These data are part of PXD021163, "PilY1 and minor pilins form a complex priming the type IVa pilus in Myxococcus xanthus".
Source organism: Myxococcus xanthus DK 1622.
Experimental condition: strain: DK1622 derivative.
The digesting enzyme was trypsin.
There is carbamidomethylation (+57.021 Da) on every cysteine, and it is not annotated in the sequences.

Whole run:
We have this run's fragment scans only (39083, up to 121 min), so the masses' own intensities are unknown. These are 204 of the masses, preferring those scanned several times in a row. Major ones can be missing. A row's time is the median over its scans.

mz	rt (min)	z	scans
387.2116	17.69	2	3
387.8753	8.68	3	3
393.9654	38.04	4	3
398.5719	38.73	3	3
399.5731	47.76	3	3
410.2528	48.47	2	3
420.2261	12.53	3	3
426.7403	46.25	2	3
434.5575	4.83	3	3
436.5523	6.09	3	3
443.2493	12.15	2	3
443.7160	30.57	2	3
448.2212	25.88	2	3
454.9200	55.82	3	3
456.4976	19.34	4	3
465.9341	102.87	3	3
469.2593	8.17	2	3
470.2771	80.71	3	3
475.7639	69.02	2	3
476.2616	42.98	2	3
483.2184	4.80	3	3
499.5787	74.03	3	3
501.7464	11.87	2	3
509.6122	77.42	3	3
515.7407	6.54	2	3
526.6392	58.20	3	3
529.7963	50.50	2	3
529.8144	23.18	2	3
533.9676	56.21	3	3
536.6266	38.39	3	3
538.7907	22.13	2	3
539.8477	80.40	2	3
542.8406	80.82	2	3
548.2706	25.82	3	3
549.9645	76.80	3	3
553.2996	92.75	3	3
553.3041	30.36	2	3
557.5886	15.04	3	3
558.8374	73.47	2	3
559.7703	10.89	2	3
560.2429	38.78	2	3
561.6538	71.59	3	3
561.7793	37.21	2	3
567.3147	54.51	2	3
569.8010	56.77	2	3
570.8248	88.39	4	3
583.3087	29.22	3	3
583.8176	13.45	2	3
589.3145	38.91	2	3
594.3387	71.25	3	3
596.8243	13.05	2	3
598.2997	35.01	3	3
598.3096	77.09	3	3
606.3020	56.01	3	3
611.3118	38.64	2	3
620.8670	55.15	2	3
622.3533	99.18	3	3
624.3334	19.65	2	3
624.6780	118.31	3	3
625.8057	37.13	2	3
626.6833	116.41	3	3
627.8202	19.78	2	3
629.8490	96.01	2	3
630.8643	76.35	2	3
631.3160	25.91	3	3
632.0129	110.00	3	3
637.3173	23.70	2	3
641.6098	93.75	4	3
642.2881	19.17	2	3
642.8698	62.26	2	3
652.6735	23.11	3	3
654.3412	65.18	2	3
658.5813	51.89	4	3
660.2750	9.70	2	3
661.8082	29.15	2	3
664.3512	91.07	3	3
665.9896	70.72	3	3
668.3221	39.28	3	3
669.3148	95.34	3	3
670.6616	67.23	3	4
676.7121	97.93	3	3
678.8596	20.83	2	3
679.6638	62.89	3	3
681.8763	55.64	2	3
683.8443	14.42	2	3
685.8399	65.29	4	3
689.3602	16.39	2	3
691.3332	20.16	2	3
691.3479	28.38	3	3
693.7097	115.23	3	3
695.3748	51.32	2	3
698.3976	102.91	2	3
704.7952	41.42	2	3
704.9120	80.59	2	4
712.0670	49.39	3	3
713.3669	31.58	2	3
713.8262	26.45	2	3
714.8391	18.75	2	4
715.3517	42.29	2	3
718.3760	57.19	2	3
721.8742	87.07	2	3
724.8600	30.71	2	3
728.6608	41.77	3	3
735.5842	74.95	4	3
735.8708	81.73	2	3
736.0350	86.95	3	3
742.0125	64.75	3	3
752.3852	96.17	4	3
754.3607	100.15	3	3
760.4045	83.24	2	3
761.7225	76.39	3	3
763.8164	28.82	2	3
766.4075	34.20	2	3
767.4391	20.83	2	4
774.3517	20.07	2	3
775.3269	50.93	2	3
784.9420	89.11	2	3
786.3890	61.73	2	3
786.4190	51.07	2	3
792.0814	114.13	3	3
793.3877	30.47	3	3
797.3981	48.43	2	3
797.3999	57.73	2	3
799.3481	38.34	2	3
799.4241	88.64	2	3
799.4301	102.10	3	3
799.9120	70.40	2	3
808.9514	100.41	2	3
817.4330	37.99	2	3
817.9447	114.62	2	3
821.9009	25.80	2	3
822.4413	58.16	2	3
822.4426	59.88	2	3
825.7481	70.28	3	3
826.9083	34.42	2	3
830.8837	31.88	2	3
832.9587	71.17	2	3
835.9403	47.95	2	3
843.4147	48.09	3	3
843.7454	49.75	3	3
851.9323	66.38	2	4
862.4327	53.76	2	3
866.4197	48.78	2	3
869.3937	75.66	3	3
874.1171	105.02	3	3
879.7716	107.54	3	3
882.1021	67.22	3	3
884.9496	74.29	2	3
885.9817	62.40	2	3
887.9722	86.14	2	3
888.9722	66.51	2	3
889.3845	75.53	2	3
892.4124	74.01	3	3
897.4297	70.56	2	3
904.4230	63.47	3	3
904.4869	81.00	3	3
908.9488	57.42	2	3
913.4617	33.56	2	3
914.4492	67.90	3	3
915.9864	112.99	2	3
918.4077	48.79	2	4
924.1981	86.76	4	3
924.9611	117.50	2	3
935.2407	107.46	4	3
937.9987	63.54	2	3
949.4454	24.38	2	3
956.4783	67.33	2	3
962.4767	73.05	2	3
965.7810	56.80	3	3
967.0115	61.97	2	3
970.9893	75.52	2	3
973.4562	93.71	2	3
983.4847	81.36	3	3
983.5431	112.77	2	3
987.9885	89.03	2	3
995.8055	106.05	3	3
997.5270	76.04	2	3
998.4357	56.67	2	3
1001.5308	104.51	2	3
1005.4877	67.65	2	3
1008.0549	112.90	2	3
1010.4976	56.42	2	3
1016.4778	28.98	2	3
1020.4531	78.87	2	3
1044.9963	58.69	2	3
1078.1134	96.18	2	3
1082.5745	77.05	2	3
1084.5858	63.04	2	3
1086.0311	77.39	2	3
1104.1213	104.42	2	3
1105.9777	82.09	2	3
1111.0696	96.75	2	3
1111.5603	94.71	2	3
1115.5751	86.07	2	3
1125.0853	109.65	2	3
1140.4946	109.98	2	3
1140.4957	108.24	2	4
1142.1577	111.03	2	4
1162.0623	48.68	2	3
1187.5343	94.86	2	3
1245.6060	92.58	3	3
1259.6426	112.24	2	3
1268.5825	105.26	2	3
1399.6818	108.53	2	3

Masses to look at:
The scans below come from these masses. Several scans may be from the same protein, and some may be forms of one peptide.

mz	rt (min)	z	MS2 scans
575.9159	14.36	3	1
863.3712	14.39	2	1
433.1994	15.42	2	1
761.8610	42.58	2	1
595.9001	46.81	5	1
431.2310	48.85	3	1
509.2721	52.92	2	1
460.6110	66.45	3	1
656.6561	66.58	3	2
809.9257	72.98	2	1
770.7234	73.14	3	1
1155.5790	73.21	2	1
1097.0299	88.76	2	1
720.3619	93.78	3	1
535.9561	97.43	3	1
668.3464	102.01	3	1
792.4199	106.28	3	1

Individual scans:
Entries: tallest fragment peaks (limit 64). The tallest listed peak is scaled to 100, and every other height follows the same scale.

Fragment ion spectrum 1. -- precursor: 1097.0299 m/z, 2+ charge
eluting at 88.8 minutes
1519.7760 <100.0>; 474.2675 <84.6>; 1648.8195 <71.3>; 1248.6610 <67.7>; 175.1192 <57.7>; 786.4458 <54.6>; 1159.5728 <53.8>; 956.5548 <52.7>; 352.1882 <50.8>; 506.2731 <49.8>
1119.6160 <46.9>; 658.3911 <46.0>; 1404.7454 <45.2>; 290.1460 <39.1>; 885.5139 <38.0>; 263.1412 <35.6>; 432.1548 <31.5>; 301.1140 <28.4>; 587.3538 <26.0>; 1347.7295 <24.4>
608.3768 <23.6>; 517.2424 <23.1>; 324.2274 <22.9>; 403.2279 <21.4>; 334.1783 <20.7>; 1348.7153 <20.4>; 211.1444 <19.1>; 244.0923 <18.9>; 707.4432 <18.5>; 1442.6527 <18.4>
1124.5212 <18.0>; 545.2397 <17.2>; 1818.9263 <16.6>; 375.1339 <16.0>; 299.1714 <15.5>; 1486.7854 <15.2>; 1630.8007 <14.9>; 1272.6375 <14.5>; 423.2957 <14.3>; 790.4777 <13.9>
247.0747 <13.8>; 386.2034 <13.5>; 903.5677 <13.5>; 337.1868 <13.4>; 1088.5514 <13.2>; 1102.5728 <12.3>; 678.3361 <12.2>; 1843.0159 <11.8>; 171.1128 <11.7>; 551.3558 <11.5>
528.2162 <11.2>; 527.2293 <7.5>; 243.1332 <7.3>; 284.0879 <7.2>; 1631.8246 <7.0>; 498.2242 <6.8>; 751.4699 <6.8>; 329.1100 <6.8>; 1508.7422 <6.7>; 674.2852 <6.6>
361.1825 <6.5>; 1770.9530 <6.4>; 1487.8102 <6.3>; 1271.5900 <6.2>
Call: no reliable match

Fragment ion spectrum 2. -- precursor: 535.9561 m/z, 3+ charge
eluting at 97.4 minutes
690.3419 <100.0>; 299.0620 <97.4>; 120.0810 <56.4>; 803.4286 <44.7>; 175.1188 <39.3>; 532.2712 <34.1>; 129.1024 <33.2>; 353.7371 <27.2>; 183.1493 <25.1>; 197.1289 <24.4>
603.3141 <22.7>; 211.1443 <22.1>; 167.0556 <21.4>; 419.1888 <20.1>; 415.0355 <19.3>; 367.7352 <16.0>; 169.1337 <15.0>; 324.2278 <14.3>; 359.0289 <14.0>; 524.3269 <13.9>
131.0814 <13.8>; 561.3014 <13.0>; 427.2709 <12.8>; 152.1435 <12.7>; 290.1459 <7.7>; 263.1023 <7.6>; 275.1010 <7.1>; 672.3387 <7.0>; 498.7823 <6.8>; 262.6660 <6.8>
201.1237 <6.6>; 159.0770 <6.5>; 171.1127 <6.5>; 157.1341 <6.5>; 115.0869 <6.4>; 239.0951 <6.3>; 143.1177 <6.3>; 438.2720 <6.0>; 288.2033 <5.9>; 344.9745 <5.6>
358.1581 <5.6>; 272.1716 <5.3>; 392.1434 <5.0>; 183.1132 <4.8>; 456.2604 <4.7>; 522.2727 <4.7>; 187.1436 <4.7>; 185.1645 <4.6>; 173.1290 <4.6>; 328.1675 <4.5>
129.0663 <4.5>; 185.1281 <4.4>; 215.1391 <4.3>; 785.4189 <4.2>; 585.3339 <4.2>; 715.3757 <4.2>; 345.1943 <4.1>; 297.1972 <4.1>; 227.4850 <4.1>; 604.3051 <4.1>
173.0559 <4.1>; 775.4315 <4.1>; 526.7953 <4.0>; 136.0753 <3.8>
Call: KAVFDELISALEDR
Estimated probability: 99%
Source protein: Uncharacterized protein (MXAN_0263, Q1DFM9)
Fragment ions: immonium F = 120.0810 | y1 = 175.1188 | b2-NH3 = 183.1132 | y2 = 290.1459 | int DEL = 358.1581 | int FDE = 392.1434 | y3 = 419.1888 | y4 = 532.2712 | b5 = 561.3014 | b11-H2O 2+ = 585.3339 | y5 = 603.3141 | b6-H2O = 672.3387 | b6 = 690.3419 | a7 = 775.4315 | b7-H2O = 785.4189 | b7 = 803.4286

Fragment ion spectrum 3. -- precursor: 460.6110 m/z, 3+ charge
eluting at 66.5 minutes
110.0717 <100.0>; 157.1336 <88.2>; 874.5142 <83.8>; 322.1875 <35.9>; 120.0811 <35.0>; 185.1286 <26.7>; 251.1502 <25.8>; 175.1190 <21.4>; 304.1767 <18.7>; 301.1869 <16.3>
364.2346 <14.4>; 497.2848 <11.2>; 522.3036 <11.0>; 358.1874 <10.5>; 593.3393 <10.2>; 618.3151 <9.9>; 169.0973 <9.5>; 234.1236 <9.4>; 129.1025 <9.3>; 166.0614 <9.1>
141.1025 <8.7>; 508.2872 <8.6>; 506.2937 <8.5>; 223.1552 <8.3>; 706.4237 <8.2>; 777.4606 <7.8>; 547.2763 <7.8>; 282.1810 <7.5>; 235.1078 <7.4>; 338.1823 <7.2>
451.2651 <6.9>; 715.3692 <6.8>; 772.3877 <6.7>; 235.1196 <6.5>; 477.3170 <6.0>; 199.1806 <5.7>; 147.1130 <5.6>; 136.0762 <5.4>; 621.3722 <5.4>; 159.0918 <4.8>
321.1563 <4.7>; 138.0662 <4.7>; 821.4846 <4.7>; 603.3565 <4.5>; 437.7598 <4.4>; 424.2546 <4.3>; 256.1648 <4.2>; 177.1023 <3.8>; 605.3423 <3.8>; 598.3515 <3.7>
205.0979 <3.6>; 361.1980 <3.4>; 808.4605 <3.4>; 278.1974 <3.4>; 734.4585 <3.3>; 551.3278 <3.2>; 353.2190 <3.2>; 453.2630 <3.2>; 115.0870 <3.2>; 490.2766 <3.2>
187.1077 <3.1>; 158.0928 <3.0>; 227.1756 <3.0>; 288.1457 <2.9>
Call: ALALHPALAALYR
Estimated probability: 99%
Source protein: Aromatic amino acid hydroxylase, biopterin-dependent (MXAN_5127, Q1D242)
Fragment ions: immonium H = 110.0717 | immonium Y = 136.0762 | int PA-CO = 141.1025 | a2 = 157.1336 | y1-NH3 = 158.0928 | int PA = 169.0973 | y1 = 175.1190 | b2 = 185.1286 | int LH-CO = 223.1552 | int HP = 235.1196 | int LH = 251.1502 | b3 = 256.1648 | int PAL = 282.1810 | y2-NH3 = 321.1563 | int ALH = 322.1875 | y2 = 338.1823 | int PALA = 353.2190 | int PALAA = 424.2546 | y8 2+ = 437.7598 | y3 = 451.2651 | y9 2+ = 506.2937 | y4 = 522.3036 | y5 = 593.3393 | y11 2+ = 598.3515 | b6 = 603.3565 | y6 = 706.4237 | y7 = 777.4606 | y8 = 874.5142
Likely also present: FGPAWWR/2 at m/z 460.23, with b2 = 205.0979 | y2 = 361.1980 | y3 = 547.2763 | y4 = 618.3151 | y5 = 715.3692 | y6 = 772.3877

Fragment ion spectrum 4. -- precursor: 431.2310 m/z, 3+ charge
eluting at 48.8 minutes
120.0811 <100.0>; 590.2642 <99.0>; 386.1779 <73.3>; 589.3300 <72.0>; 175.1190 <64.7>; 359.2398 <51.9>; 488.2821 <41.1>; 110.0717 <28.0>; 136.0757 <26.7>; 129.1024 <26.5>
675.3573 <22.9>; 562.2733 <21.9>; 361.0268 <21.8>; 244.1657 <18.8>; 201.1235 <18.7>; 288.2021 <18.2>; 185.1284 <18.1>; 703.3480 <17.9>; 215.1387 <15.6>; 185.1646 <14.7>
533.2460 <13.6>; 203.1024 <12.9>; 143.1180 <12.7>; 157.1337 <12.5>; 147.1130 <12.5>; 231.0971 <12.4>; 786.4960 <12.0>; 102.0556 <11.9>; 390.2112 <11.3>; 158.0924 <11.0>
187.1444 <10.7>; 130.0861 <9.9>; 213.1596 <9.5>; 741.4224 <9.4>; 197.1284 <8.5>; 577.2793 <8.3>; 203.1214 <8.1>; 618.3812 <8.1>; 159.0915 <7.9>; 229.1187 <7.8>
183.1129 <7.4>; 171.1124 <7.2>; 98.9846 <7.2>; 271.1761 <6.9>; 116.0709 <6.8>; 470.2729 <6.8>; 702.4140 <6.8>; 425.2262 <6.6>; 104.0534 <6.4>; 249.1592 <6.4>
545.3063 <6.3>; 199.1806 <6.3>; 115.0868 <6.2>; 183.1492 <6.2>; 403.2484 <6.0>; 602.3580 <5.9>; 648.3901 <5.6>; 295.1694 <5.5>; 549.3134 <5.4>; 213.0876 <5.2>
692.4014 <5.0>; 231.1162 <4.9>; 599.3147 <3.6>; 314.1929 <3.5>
Call: RGGDFGLTEALR
Estimated probability: 99%
Source protein: Aromatic amino acid hydroxylase, biopterin-dependent (MXAN_5127, Q1D242)
Fragment ions: immonium E = 102.0556 | immonium F = 120.0811 | int GL-CO = 143.1180 | int AL-CO = 157.1337 | y1-NH3 = 158.0924 | int GL = 171.1124 | y1 = 175.1190 | int AL = 185.1284 | int LT-CO = 187.1444 | int LT-H2O = 197.1284 | int TE-CO = 203.1024 | int TE-H2O = 213.0876 | int LT = 215.1387 | int TE = 231.0971 | y2-NH3 = 271.1761 | y2 = 288.2021 | y5 2+ = 295.1694 | y3 = 359.2398 | b4 = 386.1779 | precursor-H2O 3+ = 425.2262 | y4-H2O = 470.2729 | y4 = 488.2821 | b5 = 533.2460 | a6 = 562.2733 | y5 = 589.3300 | b6 = 590.2642 | a7 = 675.3573 | y6 = 702.4140 | b7 = 703.3480 | y7-H2O = 741.4224

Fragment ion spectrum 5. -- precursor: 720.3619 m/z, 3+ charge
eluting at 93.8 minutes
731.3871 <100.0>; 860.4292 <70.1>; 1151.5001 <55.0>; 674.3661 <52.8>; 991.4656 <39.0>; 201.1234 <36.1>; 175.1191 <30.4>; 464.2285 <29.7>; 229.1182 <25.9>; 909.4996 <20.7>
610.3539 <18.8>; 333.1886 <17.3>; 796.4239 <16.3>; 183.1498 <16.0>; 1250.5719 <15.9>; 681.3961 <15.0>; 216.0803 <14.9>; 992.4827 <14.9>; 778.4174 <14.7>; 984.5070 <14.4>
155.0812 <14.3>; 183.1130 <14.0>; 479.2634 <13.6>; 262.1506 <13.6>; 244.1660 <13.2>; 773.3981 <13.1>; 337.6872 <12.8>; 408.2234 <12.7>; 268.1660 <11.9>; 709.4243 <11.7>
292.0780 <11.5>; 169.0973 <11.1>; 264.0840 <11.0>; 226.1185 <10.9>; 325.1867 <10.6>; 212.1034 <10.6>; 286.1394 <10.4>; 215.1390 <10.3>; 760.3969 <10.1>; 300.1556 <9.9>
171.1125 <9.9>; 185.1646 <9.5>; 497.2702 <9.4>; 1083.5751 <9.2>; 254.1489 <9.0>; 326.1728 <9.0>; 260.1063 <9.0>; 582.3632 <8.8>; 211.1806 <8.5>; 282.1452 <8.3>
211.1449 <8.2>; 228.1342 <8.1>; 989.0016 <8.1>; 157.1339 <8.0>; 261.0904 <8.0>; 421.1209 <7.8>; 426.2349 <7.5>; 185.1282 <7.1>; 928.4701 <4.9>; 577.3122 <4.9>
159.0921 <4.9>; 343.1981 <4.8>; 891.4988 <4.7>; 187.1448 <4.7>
Call: EVAPGLGTALVCMEGPIMASR
Estimated probability: 99%
Source protein: Aromatic amino acid hydroxylase, biopterin-dependent (MXAN_5127, Q1D242)
Fragment ions: int PG = 155.0812 | int AL-CO = 157.1339 | int AP = 169.0973 | int VA = 171.1125 | y1 = 175.1191 | int PI-CO = 183.1498 | int AL = 185.1282 | a2 = 201.1234 | int PI = 211.1449 | int APG = 226.1185 | int GLG = 228.1342 | b2 = 229.1182 | int VC = 260.1063 | int ME = 261.0904 | y2 = 262.1506 | int CM-CO = 264.0840 | int VAP = 268.1660 | b3-H2O = 282.1452 | int CM = 292.0780 | b3 = 300.1556 | int VAPG = 325.1867 | y3 = 333.1886 | y6 2+ = 337.6872 | int LGTA = 343.1981 | int CME = 421.1209 | int PGLGT = 426.2349 | y4 = 464.2285 | int PGLGTA = 497.2702 | y5 = 577.3122 | y6 = 674.3661 | y7 = 731.3871 | b9 = 796.4239 | y8 = 860.4292 | b10-H2O = 891.4988 | b10 = 909.4996 | y9 = 991.4656 | y10 = 1151.5001 | y11 = 1250.5719

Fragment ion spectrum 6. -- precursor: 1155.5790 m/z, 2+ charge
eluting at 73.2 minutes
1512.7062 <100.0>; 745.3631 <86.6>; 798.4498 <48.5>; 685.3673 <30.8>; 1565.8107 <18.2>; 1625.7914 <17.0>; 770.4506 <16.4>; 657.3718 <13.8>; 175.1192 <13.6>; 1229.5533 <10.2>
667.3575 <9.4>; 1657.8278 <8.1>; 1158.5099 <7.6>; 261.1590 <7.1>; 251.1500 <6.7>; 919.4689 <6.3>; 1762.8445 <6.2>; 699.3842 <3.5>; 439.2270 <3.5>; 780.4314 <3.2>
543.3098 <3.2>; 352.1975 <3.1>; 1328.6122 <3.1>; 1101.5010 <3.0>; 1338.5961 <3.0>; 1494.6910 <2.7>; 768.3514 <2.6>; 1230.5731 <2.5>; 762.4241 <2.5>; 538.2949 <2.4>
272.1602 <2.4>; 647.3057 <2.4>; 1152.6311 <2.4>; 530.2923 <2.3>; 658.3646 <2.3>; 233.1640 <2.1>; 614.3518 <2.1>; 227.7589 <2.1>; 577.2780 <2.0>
Call: LFVSTHLPSVAGGPSDPATWDR
Estimated probability: 99%
Source protein: Aromatic amino acid hydroxylase, biopterin-dependent (MXAN_5127, Q1D242)
Fragment ions: y1 = 175.1192 | a2 = 233.1640 | int HL = 251.1500 | b2 = 261.1590 | int THL = 352.1975 | int STHL = 439.2270 | b5-H2O = 530.2923 | y4 = 577.2780 | a6 = 657.3718 | b6-H2O = 667.3575 | b6 = 685.3673 | y6 = 745.3631 | a7 = 770.4506 | b7-H2O = 780.4314 | b7 = 798.4498 | y10 = 1101.5010 | b11 = 1152.6311 | y11 = 1158.5099 | y12 = 1229.5533 | y13 = 1328.6122 | y15-H2O = 1494.6910 | y15 = 1512.7062 | b16 = 1565.8107 | y16 = 1625.7914 | y17 = 1762.8445

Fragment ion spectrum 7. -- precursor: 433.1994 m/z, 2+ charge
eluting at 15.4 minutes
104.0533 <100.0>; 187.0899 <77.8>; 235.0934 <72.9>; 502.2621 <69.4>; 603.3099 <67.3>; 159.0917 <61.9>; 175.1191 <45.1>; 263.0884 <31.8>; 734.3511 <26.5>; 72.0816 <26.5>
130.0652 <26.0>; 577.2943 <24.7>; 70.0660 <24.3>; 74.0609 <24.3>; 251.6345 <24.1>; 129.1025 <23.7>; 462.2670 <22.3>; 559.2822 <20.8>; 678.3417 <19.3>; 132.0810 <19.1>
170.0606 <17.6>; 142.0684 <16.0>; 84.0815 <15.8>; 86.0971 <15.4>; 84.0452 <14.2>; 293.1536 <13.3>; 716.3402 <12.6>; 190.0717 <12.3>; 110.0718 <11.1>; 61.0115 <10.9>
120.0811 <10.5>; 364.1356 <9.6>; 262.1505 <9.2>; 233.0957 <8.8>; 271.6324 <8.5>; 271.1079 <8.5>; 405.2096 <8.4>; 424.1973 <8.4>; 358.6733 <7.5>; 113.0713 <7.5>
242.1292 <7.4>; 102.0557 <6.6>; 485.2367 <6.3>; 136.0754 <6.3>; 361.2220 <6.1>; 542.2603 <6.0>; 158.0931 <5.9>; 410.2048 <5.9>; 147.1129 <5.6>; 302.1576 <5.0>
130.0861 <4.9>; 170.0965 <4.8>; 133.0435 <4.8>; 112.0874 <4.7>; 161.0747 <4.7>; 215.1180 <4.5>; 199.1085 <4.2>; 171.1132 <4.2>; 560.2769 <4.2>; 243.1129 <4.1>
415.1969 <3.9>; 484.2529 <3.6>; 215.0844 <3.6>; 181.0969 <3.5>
Call: MMTPTER
Estimated probability: 99%
Source protein: Aromatic amino acid hydroxylase, biopterin-dependent (MXAN_5127, Q1D242)
Fragment ions: immonium P = 70.0660 | immonium T = 74.0609 | immonium E-H2O = 84.0452 | immonium E = 102.0557 | immonium M = 104.0533 | immonium R-NH3 = 112.0874 | y1-NH3 = 158.0931 | int TP-CO = 171.1132 | y1 = 175.1191 | int TP-H2O = 181.0969 | int TP = 199.1085 | int MT-H2O = 215.0844 | int MT = 233.0957 | a2 = 235.0934 | y4 2+ = 251.6345 | b2 = 263.0884 | y5-H2O 2+ = 293.1536 | y5 2+ = 302.1576 | y6-H2O 2+ = 358.6733 | b3 = 364.1356 | y3 = 405.2096 | precursor-H2O 2+ = 424.1973 | y4-H2O = 484.2529 | y4-NH3 = 485.2367 | y4 = 502.2621 | y5 = 603.3099 | y6-H2O = 716.3402 | y6 = 734.3511

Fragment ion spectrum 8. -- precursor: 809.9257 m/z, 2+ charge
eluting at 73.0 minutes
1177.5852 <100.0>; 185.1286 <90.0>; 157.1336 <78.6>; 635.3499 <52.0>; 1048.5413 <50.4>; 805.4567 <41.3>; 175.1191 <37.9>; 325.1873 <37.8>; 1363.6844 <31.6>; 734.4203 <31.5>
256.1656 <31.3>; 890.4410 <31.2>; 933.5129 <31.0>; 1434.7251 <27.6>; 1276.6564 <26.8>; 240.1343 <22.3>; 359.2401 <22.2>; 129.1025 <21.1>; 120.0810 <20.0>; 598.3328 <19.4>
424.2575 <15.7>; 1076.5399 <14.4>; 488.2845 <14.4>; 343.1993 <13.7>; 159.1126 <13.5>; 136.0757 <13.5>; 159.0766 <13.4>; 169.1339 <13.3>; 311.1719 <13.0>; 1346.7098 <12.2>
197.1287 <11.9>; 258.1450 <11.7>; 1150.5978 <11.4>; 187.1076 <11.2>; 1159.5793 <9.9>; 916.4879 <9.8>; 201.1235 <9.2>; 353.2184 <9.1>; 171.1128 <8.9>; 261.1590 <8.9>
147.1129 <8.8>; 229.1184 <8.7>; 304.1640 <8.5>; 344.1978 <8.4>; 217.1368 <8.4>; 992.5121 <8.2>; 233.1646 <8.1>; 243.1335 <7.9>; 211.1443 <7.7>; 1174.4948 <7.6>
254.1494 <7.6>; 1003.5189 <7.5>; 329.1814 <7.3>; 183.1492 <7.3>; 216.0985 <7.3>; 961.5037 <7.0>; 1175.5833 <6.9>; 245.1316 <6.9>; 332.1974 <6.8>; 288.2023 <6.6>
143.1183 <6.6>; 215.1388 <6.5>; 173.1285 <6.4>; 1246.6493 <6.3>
Call: AIASVEDQAVFEAIR
Estimated probability: 99%
Source protein: Aromatic amino acid hydroxylase, biopterin-dependent (MXAN_5127, Q1D242)
Fragment ions: immonium F = 120.0810 | int AV-CO = 143.1183 | a2 = 157.1336 | int AS = 159.0766 | int SV-CO = 159.1126 | int AV = 171.1128 | y1 = 175.1191 | b2 = 185.1286 | int SV = 187.1076 | int VE-CO = 201.1235 | int VE = 229.1184 | int ASV-H2O = 240.1343 | b3 = 256.1656 | int ASV = 258.1450 | y2 = 288.2023 | b4-H2O = 325.1873 | b4 = 343.1993 | y3 = 359.2401 | b5-H2O = 424.2575 | y4 = 488.2845 | y5 = 635.3499 | y6 = 734.4203 | y7 = 805.4567 | y8-NH3 = 916.4879 | y8 = 933.5129 | y9 = 1048.5413 | y10-H2O = 1159.5793 | y10 = 1177.5852 | y11 = 1276.6564 | y12 = 1363.6844 | y13 = 1434.7251

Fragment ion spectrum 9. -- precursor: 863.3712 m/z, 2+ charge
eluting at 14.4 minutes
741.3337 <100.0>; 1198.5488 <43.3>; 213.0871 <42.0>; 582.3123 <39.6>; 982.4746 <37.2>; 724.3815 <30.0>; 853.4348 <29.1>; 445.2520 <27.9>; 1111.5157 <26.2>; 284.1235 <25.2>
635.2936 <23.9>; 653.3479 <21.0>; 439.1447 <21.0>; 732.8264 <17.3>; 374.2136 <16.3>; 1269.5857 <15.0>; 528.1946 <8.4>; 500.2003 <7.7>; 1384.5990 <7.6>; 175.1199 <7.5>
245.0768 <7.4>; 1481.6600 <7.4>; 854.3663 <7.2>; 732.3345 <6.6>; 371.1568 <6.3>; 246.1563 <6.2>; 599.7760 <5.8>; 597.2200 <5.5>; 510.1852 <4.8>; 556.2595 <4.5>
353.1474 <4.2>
Call: EDPDASEEEAAHAQAR
Estimated probability: 99%
Source protein: Aromatic amino acid hydroxylase, biopterin-dependent (MXAN_5127, Q1D242)
Fragment ions: y1 = 175.1199 | int DP = 213.0871 | b2 = 245.0768 | y2 = 246.1563 | int PDA = 284.1235 | int PDAS = 371.1568 | y3 = 374.2136 | b4-H2O = 439.1447 | y4 = 445.2520 | a5 = 500.2003 | b5-H2O = 510.1852 | b5 = 528.1946 | y10 2+ = 556.2595 | y5 = 582.3123 | b6-H2O = 597.2200 | y11 2+ = 599.7760 | y12 2+ = 635.2936 | y6 = 653.3479 | y7 = 724.3815 | y14-H2O 2+ = 732.3345 | y14-NH3 2+ = 732.8264 | y14 2+ = 741.3337 | y8 = 853.4348 | precursor-H2O 2+ = 854.3663 | y9 = 982.4746 | y10 = 1111.5157 | y11 = 1198.5488 | y12 = 1269.5857 | y13 = 1384.5990 | y14 = 1481.6600

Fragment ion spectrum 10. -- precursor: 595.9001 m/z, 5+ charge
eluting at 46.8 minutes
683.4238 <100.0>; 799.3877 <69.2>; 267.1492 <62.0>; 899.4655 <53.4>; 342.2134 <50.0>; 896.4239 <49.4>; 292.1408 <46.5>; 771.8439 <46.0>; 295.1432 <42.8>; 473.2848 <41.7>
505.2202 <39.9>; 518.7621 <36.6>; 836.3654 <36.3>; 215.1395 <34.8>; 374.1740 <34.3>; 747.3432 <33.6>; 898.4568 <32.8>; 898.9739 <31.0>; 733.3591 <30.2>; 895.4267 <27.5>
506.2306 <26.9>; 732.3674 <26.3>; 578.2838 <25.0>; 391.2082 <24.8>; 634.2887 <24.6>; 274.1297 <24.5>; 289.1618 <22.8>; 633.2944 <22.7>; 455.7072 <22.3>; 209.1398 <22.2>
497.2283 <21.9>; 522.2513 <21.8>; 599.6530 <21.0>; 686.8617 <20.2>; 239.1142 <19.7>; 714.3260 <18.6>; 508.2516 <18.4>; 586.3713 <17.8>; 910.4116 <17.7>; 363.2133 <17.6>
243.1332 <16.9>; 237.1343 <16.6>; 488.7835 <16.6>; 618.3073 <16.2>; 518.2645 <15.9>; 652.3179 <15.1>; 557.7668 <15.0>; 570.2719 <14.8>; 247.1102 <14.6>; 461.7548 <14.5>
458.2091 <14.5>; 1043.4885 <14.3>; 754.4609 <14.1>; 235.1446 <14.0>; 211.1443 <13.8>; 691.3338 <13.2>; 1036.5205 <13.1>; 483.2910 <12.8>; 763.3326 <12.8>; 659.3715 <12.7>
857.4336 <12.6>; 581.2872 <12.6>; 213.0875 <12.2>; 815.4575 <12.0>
Call: THEHIEYTPAPDIVHESAGHAPIIANR
Estimated probability: 99%
Source protein: Aromatic amino acid hydroxylase, biopterin-dependent (MXAN_5127, Q1D242)
Fragment ions: b2 = 239.1142 | y2 = 289.1618 | y6 2+ = 342.2134 | b6 2+ = 374.1740 | b7 2+ = 455.7072 | y4 = 473.2848 | b8-H2O 2+ = 497.2283 | b4 = 505.2202 | b8 2+ = 506.2306 | y5 = 586.3713 | y17 3+ = 599.6530 | b5 = 618.3073 | y6 = 683.4238 | y13 2+ = 686.8617 | b6 = 747.3432 | y7 = 754.4609 | y17 2+ = 898.9739 | b7 = 910.4116
Likely also present: FFYVQTDGGR/2 at m/z 595.29, with b2 = 295.1432 | b3 = 458.2091 | y6 = 633.2944 | y7 = 732.3674 | y8 = 895.4267

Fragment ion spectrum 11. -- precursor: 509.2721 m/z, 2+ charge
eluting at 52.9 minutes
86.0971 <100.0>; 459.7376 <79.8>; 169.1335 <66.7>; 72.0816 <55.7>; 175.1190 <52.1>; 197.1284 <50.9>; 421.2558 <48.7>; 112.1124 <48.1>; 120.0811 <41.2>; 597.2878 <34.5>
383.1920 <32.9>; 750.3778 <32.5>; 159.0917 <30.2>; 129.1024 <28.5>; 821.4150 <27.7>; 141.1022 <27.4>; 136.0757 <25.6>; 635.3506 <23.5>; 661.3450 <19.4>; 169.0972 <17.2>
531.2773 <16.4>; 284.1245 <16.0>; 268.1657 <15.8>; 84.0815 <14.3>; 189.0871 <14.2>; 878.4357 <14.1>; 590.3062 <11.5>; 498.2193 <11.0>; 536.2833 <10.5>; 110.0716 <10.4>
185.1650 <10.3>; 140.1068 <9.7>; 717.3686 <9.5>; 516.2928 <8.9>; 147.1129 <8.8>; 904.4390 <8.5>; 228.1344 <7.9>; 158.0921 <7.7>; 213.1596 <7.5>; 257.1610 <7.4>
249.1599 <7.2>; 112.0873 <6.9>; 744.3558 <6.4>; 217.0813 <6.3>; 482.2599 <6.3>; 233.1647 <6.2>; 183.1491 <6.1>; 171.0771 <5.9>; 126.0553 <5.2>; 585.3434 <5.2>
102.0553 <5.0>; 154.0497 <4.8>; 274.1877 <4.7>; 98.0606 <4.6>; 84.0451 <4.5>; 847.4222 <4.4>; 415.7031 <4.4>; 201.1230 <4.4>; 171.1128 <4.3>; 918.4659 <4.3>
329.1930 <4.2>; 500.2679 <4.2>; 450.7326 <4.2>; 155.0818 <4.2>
Call: LGWACVGVR
Estimated probability: 90%
Source protein: Aromatic amino acid hydroxylase, biopterin-dependent (MXAN_5127, Q1D242)
Fragment ions: immonium V = 72.0816 | immonium L/I = 86.0971 | immonium R-NH3 = 112.0873 | y1-NH3 = 158.0921 | immonium W = 159.0917 | b2 = 171.1128 | y1 = 175.1190 | y2-NH3 = 257.1610 | y2 = 274.1877 | a3 = 329.1930 | y7-NH3 2+ = 415.7031 | precursor-H2O 2+ = 500.2679 | y5 = 590.3062 | y6 = 661.3450 | b7 = 744.3558 | y7 = 847.4222 | y8 = 904.4390

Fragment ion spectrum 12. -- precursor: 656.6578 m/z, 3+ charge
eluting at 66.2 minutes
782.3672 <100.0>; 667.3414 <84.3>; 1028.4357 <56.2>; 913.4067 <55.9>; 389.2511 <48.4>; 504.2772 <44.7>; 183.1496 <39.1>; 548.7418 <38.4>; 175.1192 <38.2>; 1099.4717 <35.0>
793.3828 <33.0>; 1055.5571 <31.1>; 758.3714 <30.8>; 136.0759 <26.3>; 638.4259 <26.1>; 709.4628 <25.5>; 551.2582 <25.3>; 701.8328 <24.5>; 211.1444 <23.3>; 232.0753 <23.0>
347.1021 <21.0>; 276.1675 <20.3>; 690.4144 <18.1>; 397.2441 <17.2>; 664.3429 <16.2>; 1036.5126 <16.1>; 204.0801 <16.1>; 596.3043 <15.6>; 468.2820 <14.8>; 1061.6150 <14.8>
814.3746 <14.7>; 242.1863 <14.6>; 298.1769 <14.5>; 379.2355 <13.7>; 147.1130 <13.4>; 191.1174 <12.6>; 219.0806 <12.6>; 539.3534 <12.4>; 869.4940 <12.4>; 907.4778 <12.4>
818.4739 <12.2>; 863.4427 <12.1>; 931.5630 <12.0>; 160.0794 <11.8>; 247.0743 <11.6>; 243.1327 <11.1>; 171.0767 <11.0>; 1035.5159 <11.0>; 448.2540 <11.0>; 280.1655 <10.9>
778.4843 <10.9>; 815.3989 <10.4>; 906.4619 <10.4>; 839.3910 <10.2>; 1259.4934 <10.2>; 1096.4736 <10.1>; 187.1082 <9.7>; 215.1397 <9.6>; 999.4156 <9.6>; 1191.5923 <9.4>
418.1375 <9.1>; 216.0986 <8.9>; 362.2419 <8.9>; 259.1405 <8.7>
Call: KLPLSVACADMDYDITR
Estimated probability: 99%
Source protein: Aromatic amino acid hydroxylase, biopterin-dependent (MXAN_5127, Q1D242)
Fragment ions: immonium Y = 136.0759 | y1 = 175.1192 | int LP-CO = 183.1496 | int SV = 187.1082 | int AC-CO = 204.0801 | int LP = 211.1444 | int IT = 215.1397 | int DM-CO = 219.0806 | int AC = 232.0753 | b2 = 242.1863 | int DM = 247.0743 | y2-NH3 = 259.1405 | y2 = 276.1675 | int PLS-H2O = 280.1655 | int PLS = 298.1769 | int CAD = 347.1021 | y3 = 389.2511 | int PLSV = 397.2441 | int ACAD = 418.1375 | int PLSVA = 468.2820 | y4 = 504.2772 | b5 = 539.3534 | b6 = 638.4259 | y5 = 667.3414 | b7 = 709.4628 | y6 = 782.3672 | b8 = 869.4940 | y7 = 913.4067 | y8 = 1028.4357 | b10 = 1055.5571 | y9 = 1099.4717 | y10 = 1259.4934
Likely also present: HGVQELEIELQSQLSKK/3 at m/z 656.02, with y1 = 147.1130 | y3 = 362.2419 | b5 = 551.2582 | b6 = 664.3429 | y6 = 690.4144 | b7 = 793.3828 | y7 = 818.4739 | y8 = 931.5630 | b9 = 1035.5159

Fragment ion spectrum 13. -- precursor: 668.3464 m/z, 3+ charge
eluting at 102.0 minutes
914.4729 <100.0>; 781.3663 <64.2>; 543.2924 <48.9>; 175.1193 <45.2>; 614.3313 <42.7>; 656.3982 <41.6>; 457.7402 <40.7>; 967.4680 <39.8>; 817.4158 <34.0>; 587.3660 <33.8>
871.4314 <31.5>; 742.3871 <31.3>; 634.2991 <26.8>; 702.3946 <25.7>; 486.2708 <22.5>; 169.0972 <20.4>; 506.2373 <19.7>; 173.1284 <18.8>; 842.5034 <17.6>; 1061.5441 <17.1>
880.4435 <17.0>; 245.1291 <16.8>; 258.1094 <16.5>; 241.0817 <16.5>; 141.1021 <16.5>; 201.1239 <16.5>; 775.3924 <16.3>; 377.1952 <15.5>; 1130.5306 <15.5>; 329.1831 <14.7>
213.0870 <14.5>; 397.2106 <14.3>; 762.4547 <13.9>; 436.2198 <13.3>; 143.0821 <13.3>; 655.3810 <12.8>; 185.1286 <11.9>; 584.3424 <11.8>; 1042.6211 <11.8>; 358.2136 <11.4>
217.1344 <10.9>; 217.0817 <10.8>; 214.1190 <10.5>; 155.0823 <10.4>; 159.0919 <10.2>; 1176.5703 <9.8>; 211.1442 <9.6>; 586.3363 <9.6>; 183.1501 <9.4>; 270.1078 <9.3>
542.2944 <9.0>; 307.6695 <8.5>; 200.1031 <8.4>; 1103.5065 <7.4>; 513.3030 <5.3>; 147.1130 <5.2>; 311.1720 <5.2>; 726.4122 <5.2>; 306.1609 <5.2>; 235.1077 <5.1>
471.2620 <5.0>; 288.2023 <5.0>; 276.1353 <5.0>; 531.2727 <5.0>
Call: LSQIAAAATDFPDDWLLR
Estimated probability: 99%
Source protein: Aromatic amino acid hydroxylase, biopterin-dependent (MXAN_5127, Q1D242)
Fragment ions: immonium W = 159.0919 | a2 = 173.1284 | y1 = 175.1193 | b2 = 201.1239 | int AAA = 214.1190 | y2 = 288.2023 | b3-H2O = 311.1720 | b3 = 329.1831 | y7 2+ = 457.7402 | b5 = 513.3030 | y8 2+ = 531.2727 | b6 = 584.3424 | y4 = 587.3660 | b7 = 655.3810 | y5 = 702.3946 | b8 = 726.4122 | y6 = 817.4158 | y7 = 914.4729 | y8 = 1061.5441 | y9 = 1176.5703
Likely also present: APPAIAAGLAQSLSVPGLEIK/3 at m/z 668.39, with y1 = 147.1130 | b2 = 169.0972 | y6 = 656.3982 | b9 = 762.4547 | y8 = 842.5034 | y10 = 1042.6211

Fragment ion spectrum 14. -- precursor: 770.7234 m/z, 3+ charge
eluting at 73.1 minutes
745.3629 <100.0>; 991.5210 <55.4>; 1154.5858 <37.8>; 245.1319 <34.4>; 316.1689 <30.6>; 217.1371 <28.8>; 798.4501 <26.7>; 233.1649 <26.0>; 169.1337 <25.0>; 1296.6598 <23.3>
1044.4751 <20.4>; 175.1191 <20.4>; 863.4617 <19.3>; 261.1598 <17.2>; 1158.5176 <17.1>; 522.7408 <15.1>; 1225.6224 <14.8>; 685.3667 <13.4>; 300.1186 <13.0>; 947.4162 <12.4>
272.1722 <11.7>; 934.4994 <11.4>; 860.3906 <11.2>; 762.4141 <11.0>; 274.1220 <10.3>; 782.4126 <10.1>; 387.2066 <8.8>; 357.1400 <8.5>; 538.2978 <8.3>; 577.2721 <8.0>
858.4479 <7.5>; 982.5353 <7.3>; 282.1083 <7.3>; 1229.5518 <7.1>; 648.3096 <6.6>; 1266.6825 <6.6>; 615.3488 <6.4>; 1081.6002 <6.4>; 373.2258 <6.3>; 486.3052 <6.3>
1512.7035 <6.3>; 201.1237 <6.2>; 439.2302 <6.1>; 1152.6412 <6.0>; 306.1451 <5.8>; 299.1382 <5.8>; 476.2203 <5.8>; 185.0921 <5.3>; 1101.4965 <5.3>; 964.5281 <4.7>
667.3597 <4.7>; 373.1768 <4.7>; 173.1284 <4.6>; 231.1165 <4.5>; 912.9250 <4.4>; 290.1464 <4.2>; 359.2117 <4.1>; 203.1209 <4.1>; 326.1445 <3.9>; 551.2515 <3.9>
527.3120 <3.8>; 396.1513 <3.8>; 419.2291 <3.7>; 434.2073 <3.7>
The same neutral mass as scan 6, in a different charge state and at about the same time. Recurring here: that scan's b11, y1, y4, y6, y10, y11, y12 and y15.
Call: LFVSTHLPSVAGGPSDPATWDR
Estimated probability: 99%
Source protein: Aromatic amino acid hydroxylase, biopterin-dependent (MXAN_5127, Q1D242)
Fragment ions: y1 = 175.1191 | int PS = 185.0921 | a2 = 233.1649 | b2 = 261.1598 | int PSD-H2O = 282.1083 | y2 = 290.1464 | int PSD = 300.1186 | int STH = 326.1445 | int GPSD = 357.1400 | int STHL = 439.2302 | y3 = 476.2203 | y9 2+ = 522.7408 | y10 2+ = 551.2515 | y4 = 577.2721 | y5 = 648.3096 | b6-H2O = 667.3597 | b6 = 685.3667 | y6 = 745.3629 | b7 = 798.4501 | b18-H2O 2+ = 858.4479 | y7 = 860.3906 | y8 = 947.4162 | b9-H2O = 964.5281 | b9 = 982.5353 | y9 = 1044.4751 | b10 = 1081.6002 | y10 = 1101.4965 | b11 = 1152.6412 | y11 = 1158.5176 | y12 = 1229.5518 | b13 = 1266.6825 | y15 = 1512.7035

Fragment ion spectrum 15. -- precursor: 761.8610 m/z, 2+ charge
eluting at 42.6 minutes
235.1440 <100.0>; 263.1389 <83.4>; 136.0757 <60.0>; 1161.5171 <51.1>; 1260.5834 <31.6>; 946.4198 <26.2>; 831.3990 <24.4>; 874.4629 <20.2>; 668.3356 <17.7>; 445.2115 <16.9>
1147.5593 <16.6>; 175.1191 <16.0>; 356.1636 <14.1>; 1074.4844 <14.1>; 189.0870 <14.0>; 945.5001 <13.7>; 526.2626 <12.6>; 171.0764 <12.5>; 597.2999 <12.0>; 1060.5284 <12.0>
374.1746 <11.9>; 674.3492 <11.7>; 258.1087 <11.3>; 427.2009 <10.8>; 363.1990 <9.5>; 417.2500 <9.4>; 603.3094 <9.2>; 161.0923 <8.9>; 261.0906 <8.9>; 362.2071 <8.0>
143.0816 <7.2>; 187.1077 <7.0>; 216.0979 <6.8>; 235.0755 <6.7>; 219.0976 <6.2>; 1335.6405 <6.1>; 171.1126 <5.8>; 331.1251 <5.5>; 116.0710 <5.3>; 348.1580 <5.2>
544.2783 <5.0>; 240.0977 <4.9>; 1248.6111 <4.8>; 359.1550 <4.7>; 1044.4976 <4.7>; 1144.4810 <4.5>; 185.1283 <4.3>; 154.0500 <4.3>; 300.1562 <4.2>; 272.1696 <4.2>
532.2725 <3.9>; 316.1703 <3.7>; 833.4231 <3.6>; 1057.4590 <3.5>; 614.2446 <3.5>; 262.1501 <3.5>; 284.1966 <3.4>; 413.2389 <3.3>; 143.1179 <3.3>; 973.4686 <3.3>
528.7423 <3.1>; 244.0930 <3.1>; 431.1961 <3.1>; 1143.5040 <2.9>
Call: YVVSQDYAAYTSR
Estimated probability: 99%
Source protein: Aromatic amino acid hydroxylase, biopterin-dependent (MXAN_5127, Q1D242)
Fragment ions: immonium Y = 136.0757 | int AA = 143.0816 | int TS-CO = 161.0923 | int TS-H2O = 171.0764 | y1 = 175.1191 | int VS = 187.1077 | int TS = 189.0870 | int SQ = 216.0979 | a2 = 235.1440 | int QD = 244.0930 | y2 = 262.1501 | b2 = 263.1389 | int SQD = 331.1251 | b3 = 362.2071 | y3 = 363.1990 | y4 = 526.2626 | y9-H2O 2+ = 528.7423 | y5 = 597.2999 | y6 = 668.3356 | y7 = 831.3990 | y8 = 946.4198 | y9-NH3 = 1057.4590 | y9 = 1074.4844 | b10-NH3 = 1143.5040 | y10-NH3 = 1144.4810 | y10 = 1161.5171 | y11 = 1260.5834

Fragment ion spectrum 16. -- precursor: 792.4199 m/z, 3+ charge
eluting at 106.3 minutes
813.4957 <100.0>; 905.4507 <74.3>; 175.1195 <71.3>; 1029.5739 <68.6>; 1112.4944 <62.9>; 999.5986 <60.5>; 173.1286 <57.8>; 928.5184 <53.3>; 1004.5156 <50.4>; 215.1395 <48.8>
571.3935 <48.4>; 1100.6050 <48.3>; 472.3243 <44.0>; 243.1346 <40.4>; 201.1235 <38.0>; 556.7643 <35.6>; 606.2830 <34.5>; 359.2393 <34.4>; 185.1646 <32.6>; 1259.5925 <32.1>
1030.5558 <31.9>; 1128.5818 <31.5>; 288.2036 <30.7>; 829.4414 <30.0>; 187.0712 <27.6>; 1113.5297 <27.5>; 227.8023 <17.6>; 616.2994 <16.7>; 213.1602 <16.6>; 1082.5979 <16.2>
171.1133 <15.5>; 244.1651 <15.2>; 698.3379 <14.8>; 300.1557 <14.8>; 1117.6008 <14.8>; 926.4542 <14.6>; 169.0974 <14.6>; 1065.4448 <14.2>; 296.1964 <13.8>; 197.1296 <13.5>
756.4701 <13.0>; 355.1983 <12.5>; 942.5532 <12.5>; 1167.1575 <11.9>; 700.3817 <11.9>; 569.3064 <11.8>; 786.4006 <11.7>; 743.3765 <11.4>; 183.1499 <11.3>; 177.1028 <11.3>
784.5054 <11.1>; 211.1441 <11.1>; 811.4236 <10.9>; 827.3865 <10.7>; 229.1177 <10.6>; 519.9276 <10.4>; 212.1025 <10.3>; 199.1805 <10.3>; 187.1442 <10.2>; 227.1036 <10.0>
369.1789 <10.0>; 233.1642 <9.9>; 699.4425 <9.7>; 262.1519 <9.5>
Call: LSLESGLELEGFATDGGQVLALR
Estimated probability: 99%
Source protein: Aromatic amino acid hydroxylase, biopterin-dependent (MXAN_5127, Q1D242)
Fragment ions: int GL = 171.1133 | a2 = 173.1286 | y1 = 175.1195 | int VL-CO = 185.1646 | int EG = 187.0712 | b2 = 201.1235 | int VL = 213.1602 | int LE-CO = 215.1395 | int LE = 243.1346 | y2 = 288.2036 | b3-H2O = 296.1964 | int GLE = 300.1557 | y3 = 359.2393 | y4 = 472.3243 | y5 = 571.3935 | y6 = 699.4425 | b7 = 700.3817 | y7 = 756.4701 | b8-H2O = 811.4236 | y8 = 813.4957 | b8 = 829.4414 | y9 = 928.5184 | y10 = 1029.5739 | y11-H2O = 1082.5979 | y11 = 1100.6050 | b11 = 1128.5818

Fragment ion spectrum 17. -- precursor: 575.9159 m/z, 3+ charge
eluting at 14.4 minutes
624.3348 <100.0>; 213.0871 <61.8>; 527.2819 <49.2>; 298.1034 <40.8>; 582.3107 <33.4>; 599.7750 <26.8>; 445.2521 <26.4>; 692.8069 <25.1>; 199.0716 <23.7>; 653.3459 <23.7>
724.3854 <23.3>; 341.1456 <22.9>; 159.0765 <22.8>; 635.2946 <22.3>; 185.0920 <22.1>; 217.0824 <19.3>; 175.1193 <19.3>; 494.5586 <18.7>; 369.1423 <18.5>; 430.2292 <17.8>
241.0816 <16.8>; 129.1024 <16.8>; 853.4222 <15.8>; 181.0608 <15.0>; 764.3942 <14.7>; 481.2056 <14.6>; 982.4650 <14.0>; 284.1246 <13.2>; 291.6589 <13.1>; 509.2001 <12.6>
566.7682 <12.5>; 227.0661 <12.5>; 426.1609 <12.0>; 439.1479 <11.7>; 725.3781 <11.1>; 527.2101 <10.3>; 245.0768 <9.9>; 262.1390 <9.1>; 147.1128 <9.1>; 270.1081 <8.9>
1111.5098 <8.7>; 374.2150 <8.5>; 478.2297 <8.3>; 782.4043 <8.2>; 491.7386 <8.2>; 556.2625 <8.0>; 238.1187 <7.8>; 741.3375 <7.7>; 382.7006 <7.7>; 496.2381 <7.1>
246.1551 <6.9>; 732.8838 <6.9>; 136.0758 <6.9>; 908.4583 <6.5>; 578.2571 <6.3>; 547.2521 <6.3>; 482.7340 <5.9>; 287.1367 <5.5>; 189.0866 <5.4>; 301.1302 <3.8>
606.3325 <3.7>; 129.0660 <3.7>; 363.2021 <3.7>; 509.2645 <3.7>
Same neutral mass as scan 9, in a different charge state and at about the same time. The peaks in common include scan 9's y7, y8, y9, y10, y10 2+, y11 2+, y12 2+ and y14 2+.
Call: EDPDASEEEAAHAQAR
Estimated probability: 99%
Source protein: Aromatic amino acid hydroxylase, biopterin-dependent (MXAN_5127, Q1D242)
Fragment ions: y1 = 175.1193 | a2 = 217.0824 | b2-H2O = 227.0661 | b2 = 245.0768 | y2 = 246.1551 | int PDA = 284.1246 | y5 2+ = 291.6589 | y3 = 374.2150 | b4-H2O = 439.1479 | y4 = 445.2521 | y9-H2O 2+ = 482.7340 | y9 2+ = 491.7386 | y14 3+ = 494.5586 | y10-H2O 2+ = 547.2521 | y10 2+ = 556.2625 | y5 = 582.3107 | y11 2+ = 599.7750 | y12 2+ = 635.2946 | y6 = 653.3459 | y13 2+ = 692.8069 | y7 = 724.3854 | y14 2+ = 741.3375 | y8 = 853.4222 | y9 = 982.4650 | y10 = 1111.5098

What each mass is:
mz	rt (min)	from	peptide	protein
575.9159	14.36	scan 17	EDPDASEEEAAHAQAR	Aromatic amino acid hydroxylase, biopterin-dependent (Q1D242)
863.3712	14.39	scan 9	EDPDASEEEAAHAQAR	Aromatic amino acid hydroxylase, biopterin-dependent (Q1D242)
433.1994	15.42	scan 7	MMTPTER	Aromatic amino acid hydroxylase, biopterin-dependent (Q1D242)
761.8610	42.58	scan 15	YVVSQDYAAYTSR	Aromatic amino acid hydroxylase, biopterin-dependent (Q1D242)
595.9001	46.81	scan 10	THEHIEYTPAPDIVHESAGHAPIIANR	Aromatic amino acid hydroxylase, biopterin-dependent (Q1D242)
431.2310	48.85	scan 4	RGGDFGLTEALR	Aromatic amino acid hydroxylase, biopterin-dependent (Q1D242)
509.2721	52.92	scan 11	LGWACVGVR	Aromatic amino acid hydroxylase, biopterin-dependent (Q1D242)
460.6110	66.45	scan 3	ALALHPALAALYR	Aromatic amino acid hydroxylase, biopterin-dependent (Q1D242)
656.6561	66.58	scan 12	KLPLSVACADMDYDITR	Aromatic amino acid hydroxylase, biopterin-dependent (Q1D242)
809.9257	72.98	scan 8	AIASVEDQAVFEAIR	Aromatic amino acid hydroxylase, biopterin-dependent (Q1D242)
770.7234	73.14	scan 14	LFVSTHLPSVAGGPSDPATWDR	Aromatic amino acid hydroxylase, biopterin-dependent (Q1D242)
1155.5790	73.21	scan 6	LFVSTHLPSVAGGPSDPATWDR	Aromatic amino acid hydroxylase, biopterin-dependent (Q1D242)
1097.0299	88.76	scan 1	not assigned	-
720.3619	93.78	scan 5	EVAPGLGTALVCMEGPIMASR	Aromatic amino acid hydroxylase, biopterin-dependent (Q1D242)
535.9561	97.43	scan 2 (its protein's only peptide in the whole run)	KAVFDELISALEDR	Uncharacterized protein (Q1DFM9) (rests on one peptide)
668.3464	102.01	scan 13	LSQIAAAATDFPDDWLLR	Aromatic amino acid hydroxylase, biopterin-dependent (Q1D242)
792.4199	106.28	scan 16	LSLESGLELEGFATDGGQVLALR	Aromatic amino acid hydroxylase, biopterin-dependent (Q1D242)

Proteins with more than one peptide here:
- Scans 3, 4, 5, 6, 7, 8, 9, 10, 11, 12, 13, 14, 15, 16 and 17: 13 peptides of Aromatic amino acid hydroxylase, biopterin-dependent (MXAN_5127, Q1D242). These scans cover residues 2-8, 20-32, 83-91, 116-142, 158-172, 179-194, 254-270, 299-310, 338-358, 389-411, 427-448, 470-482 and 498-515 of its 525 residues.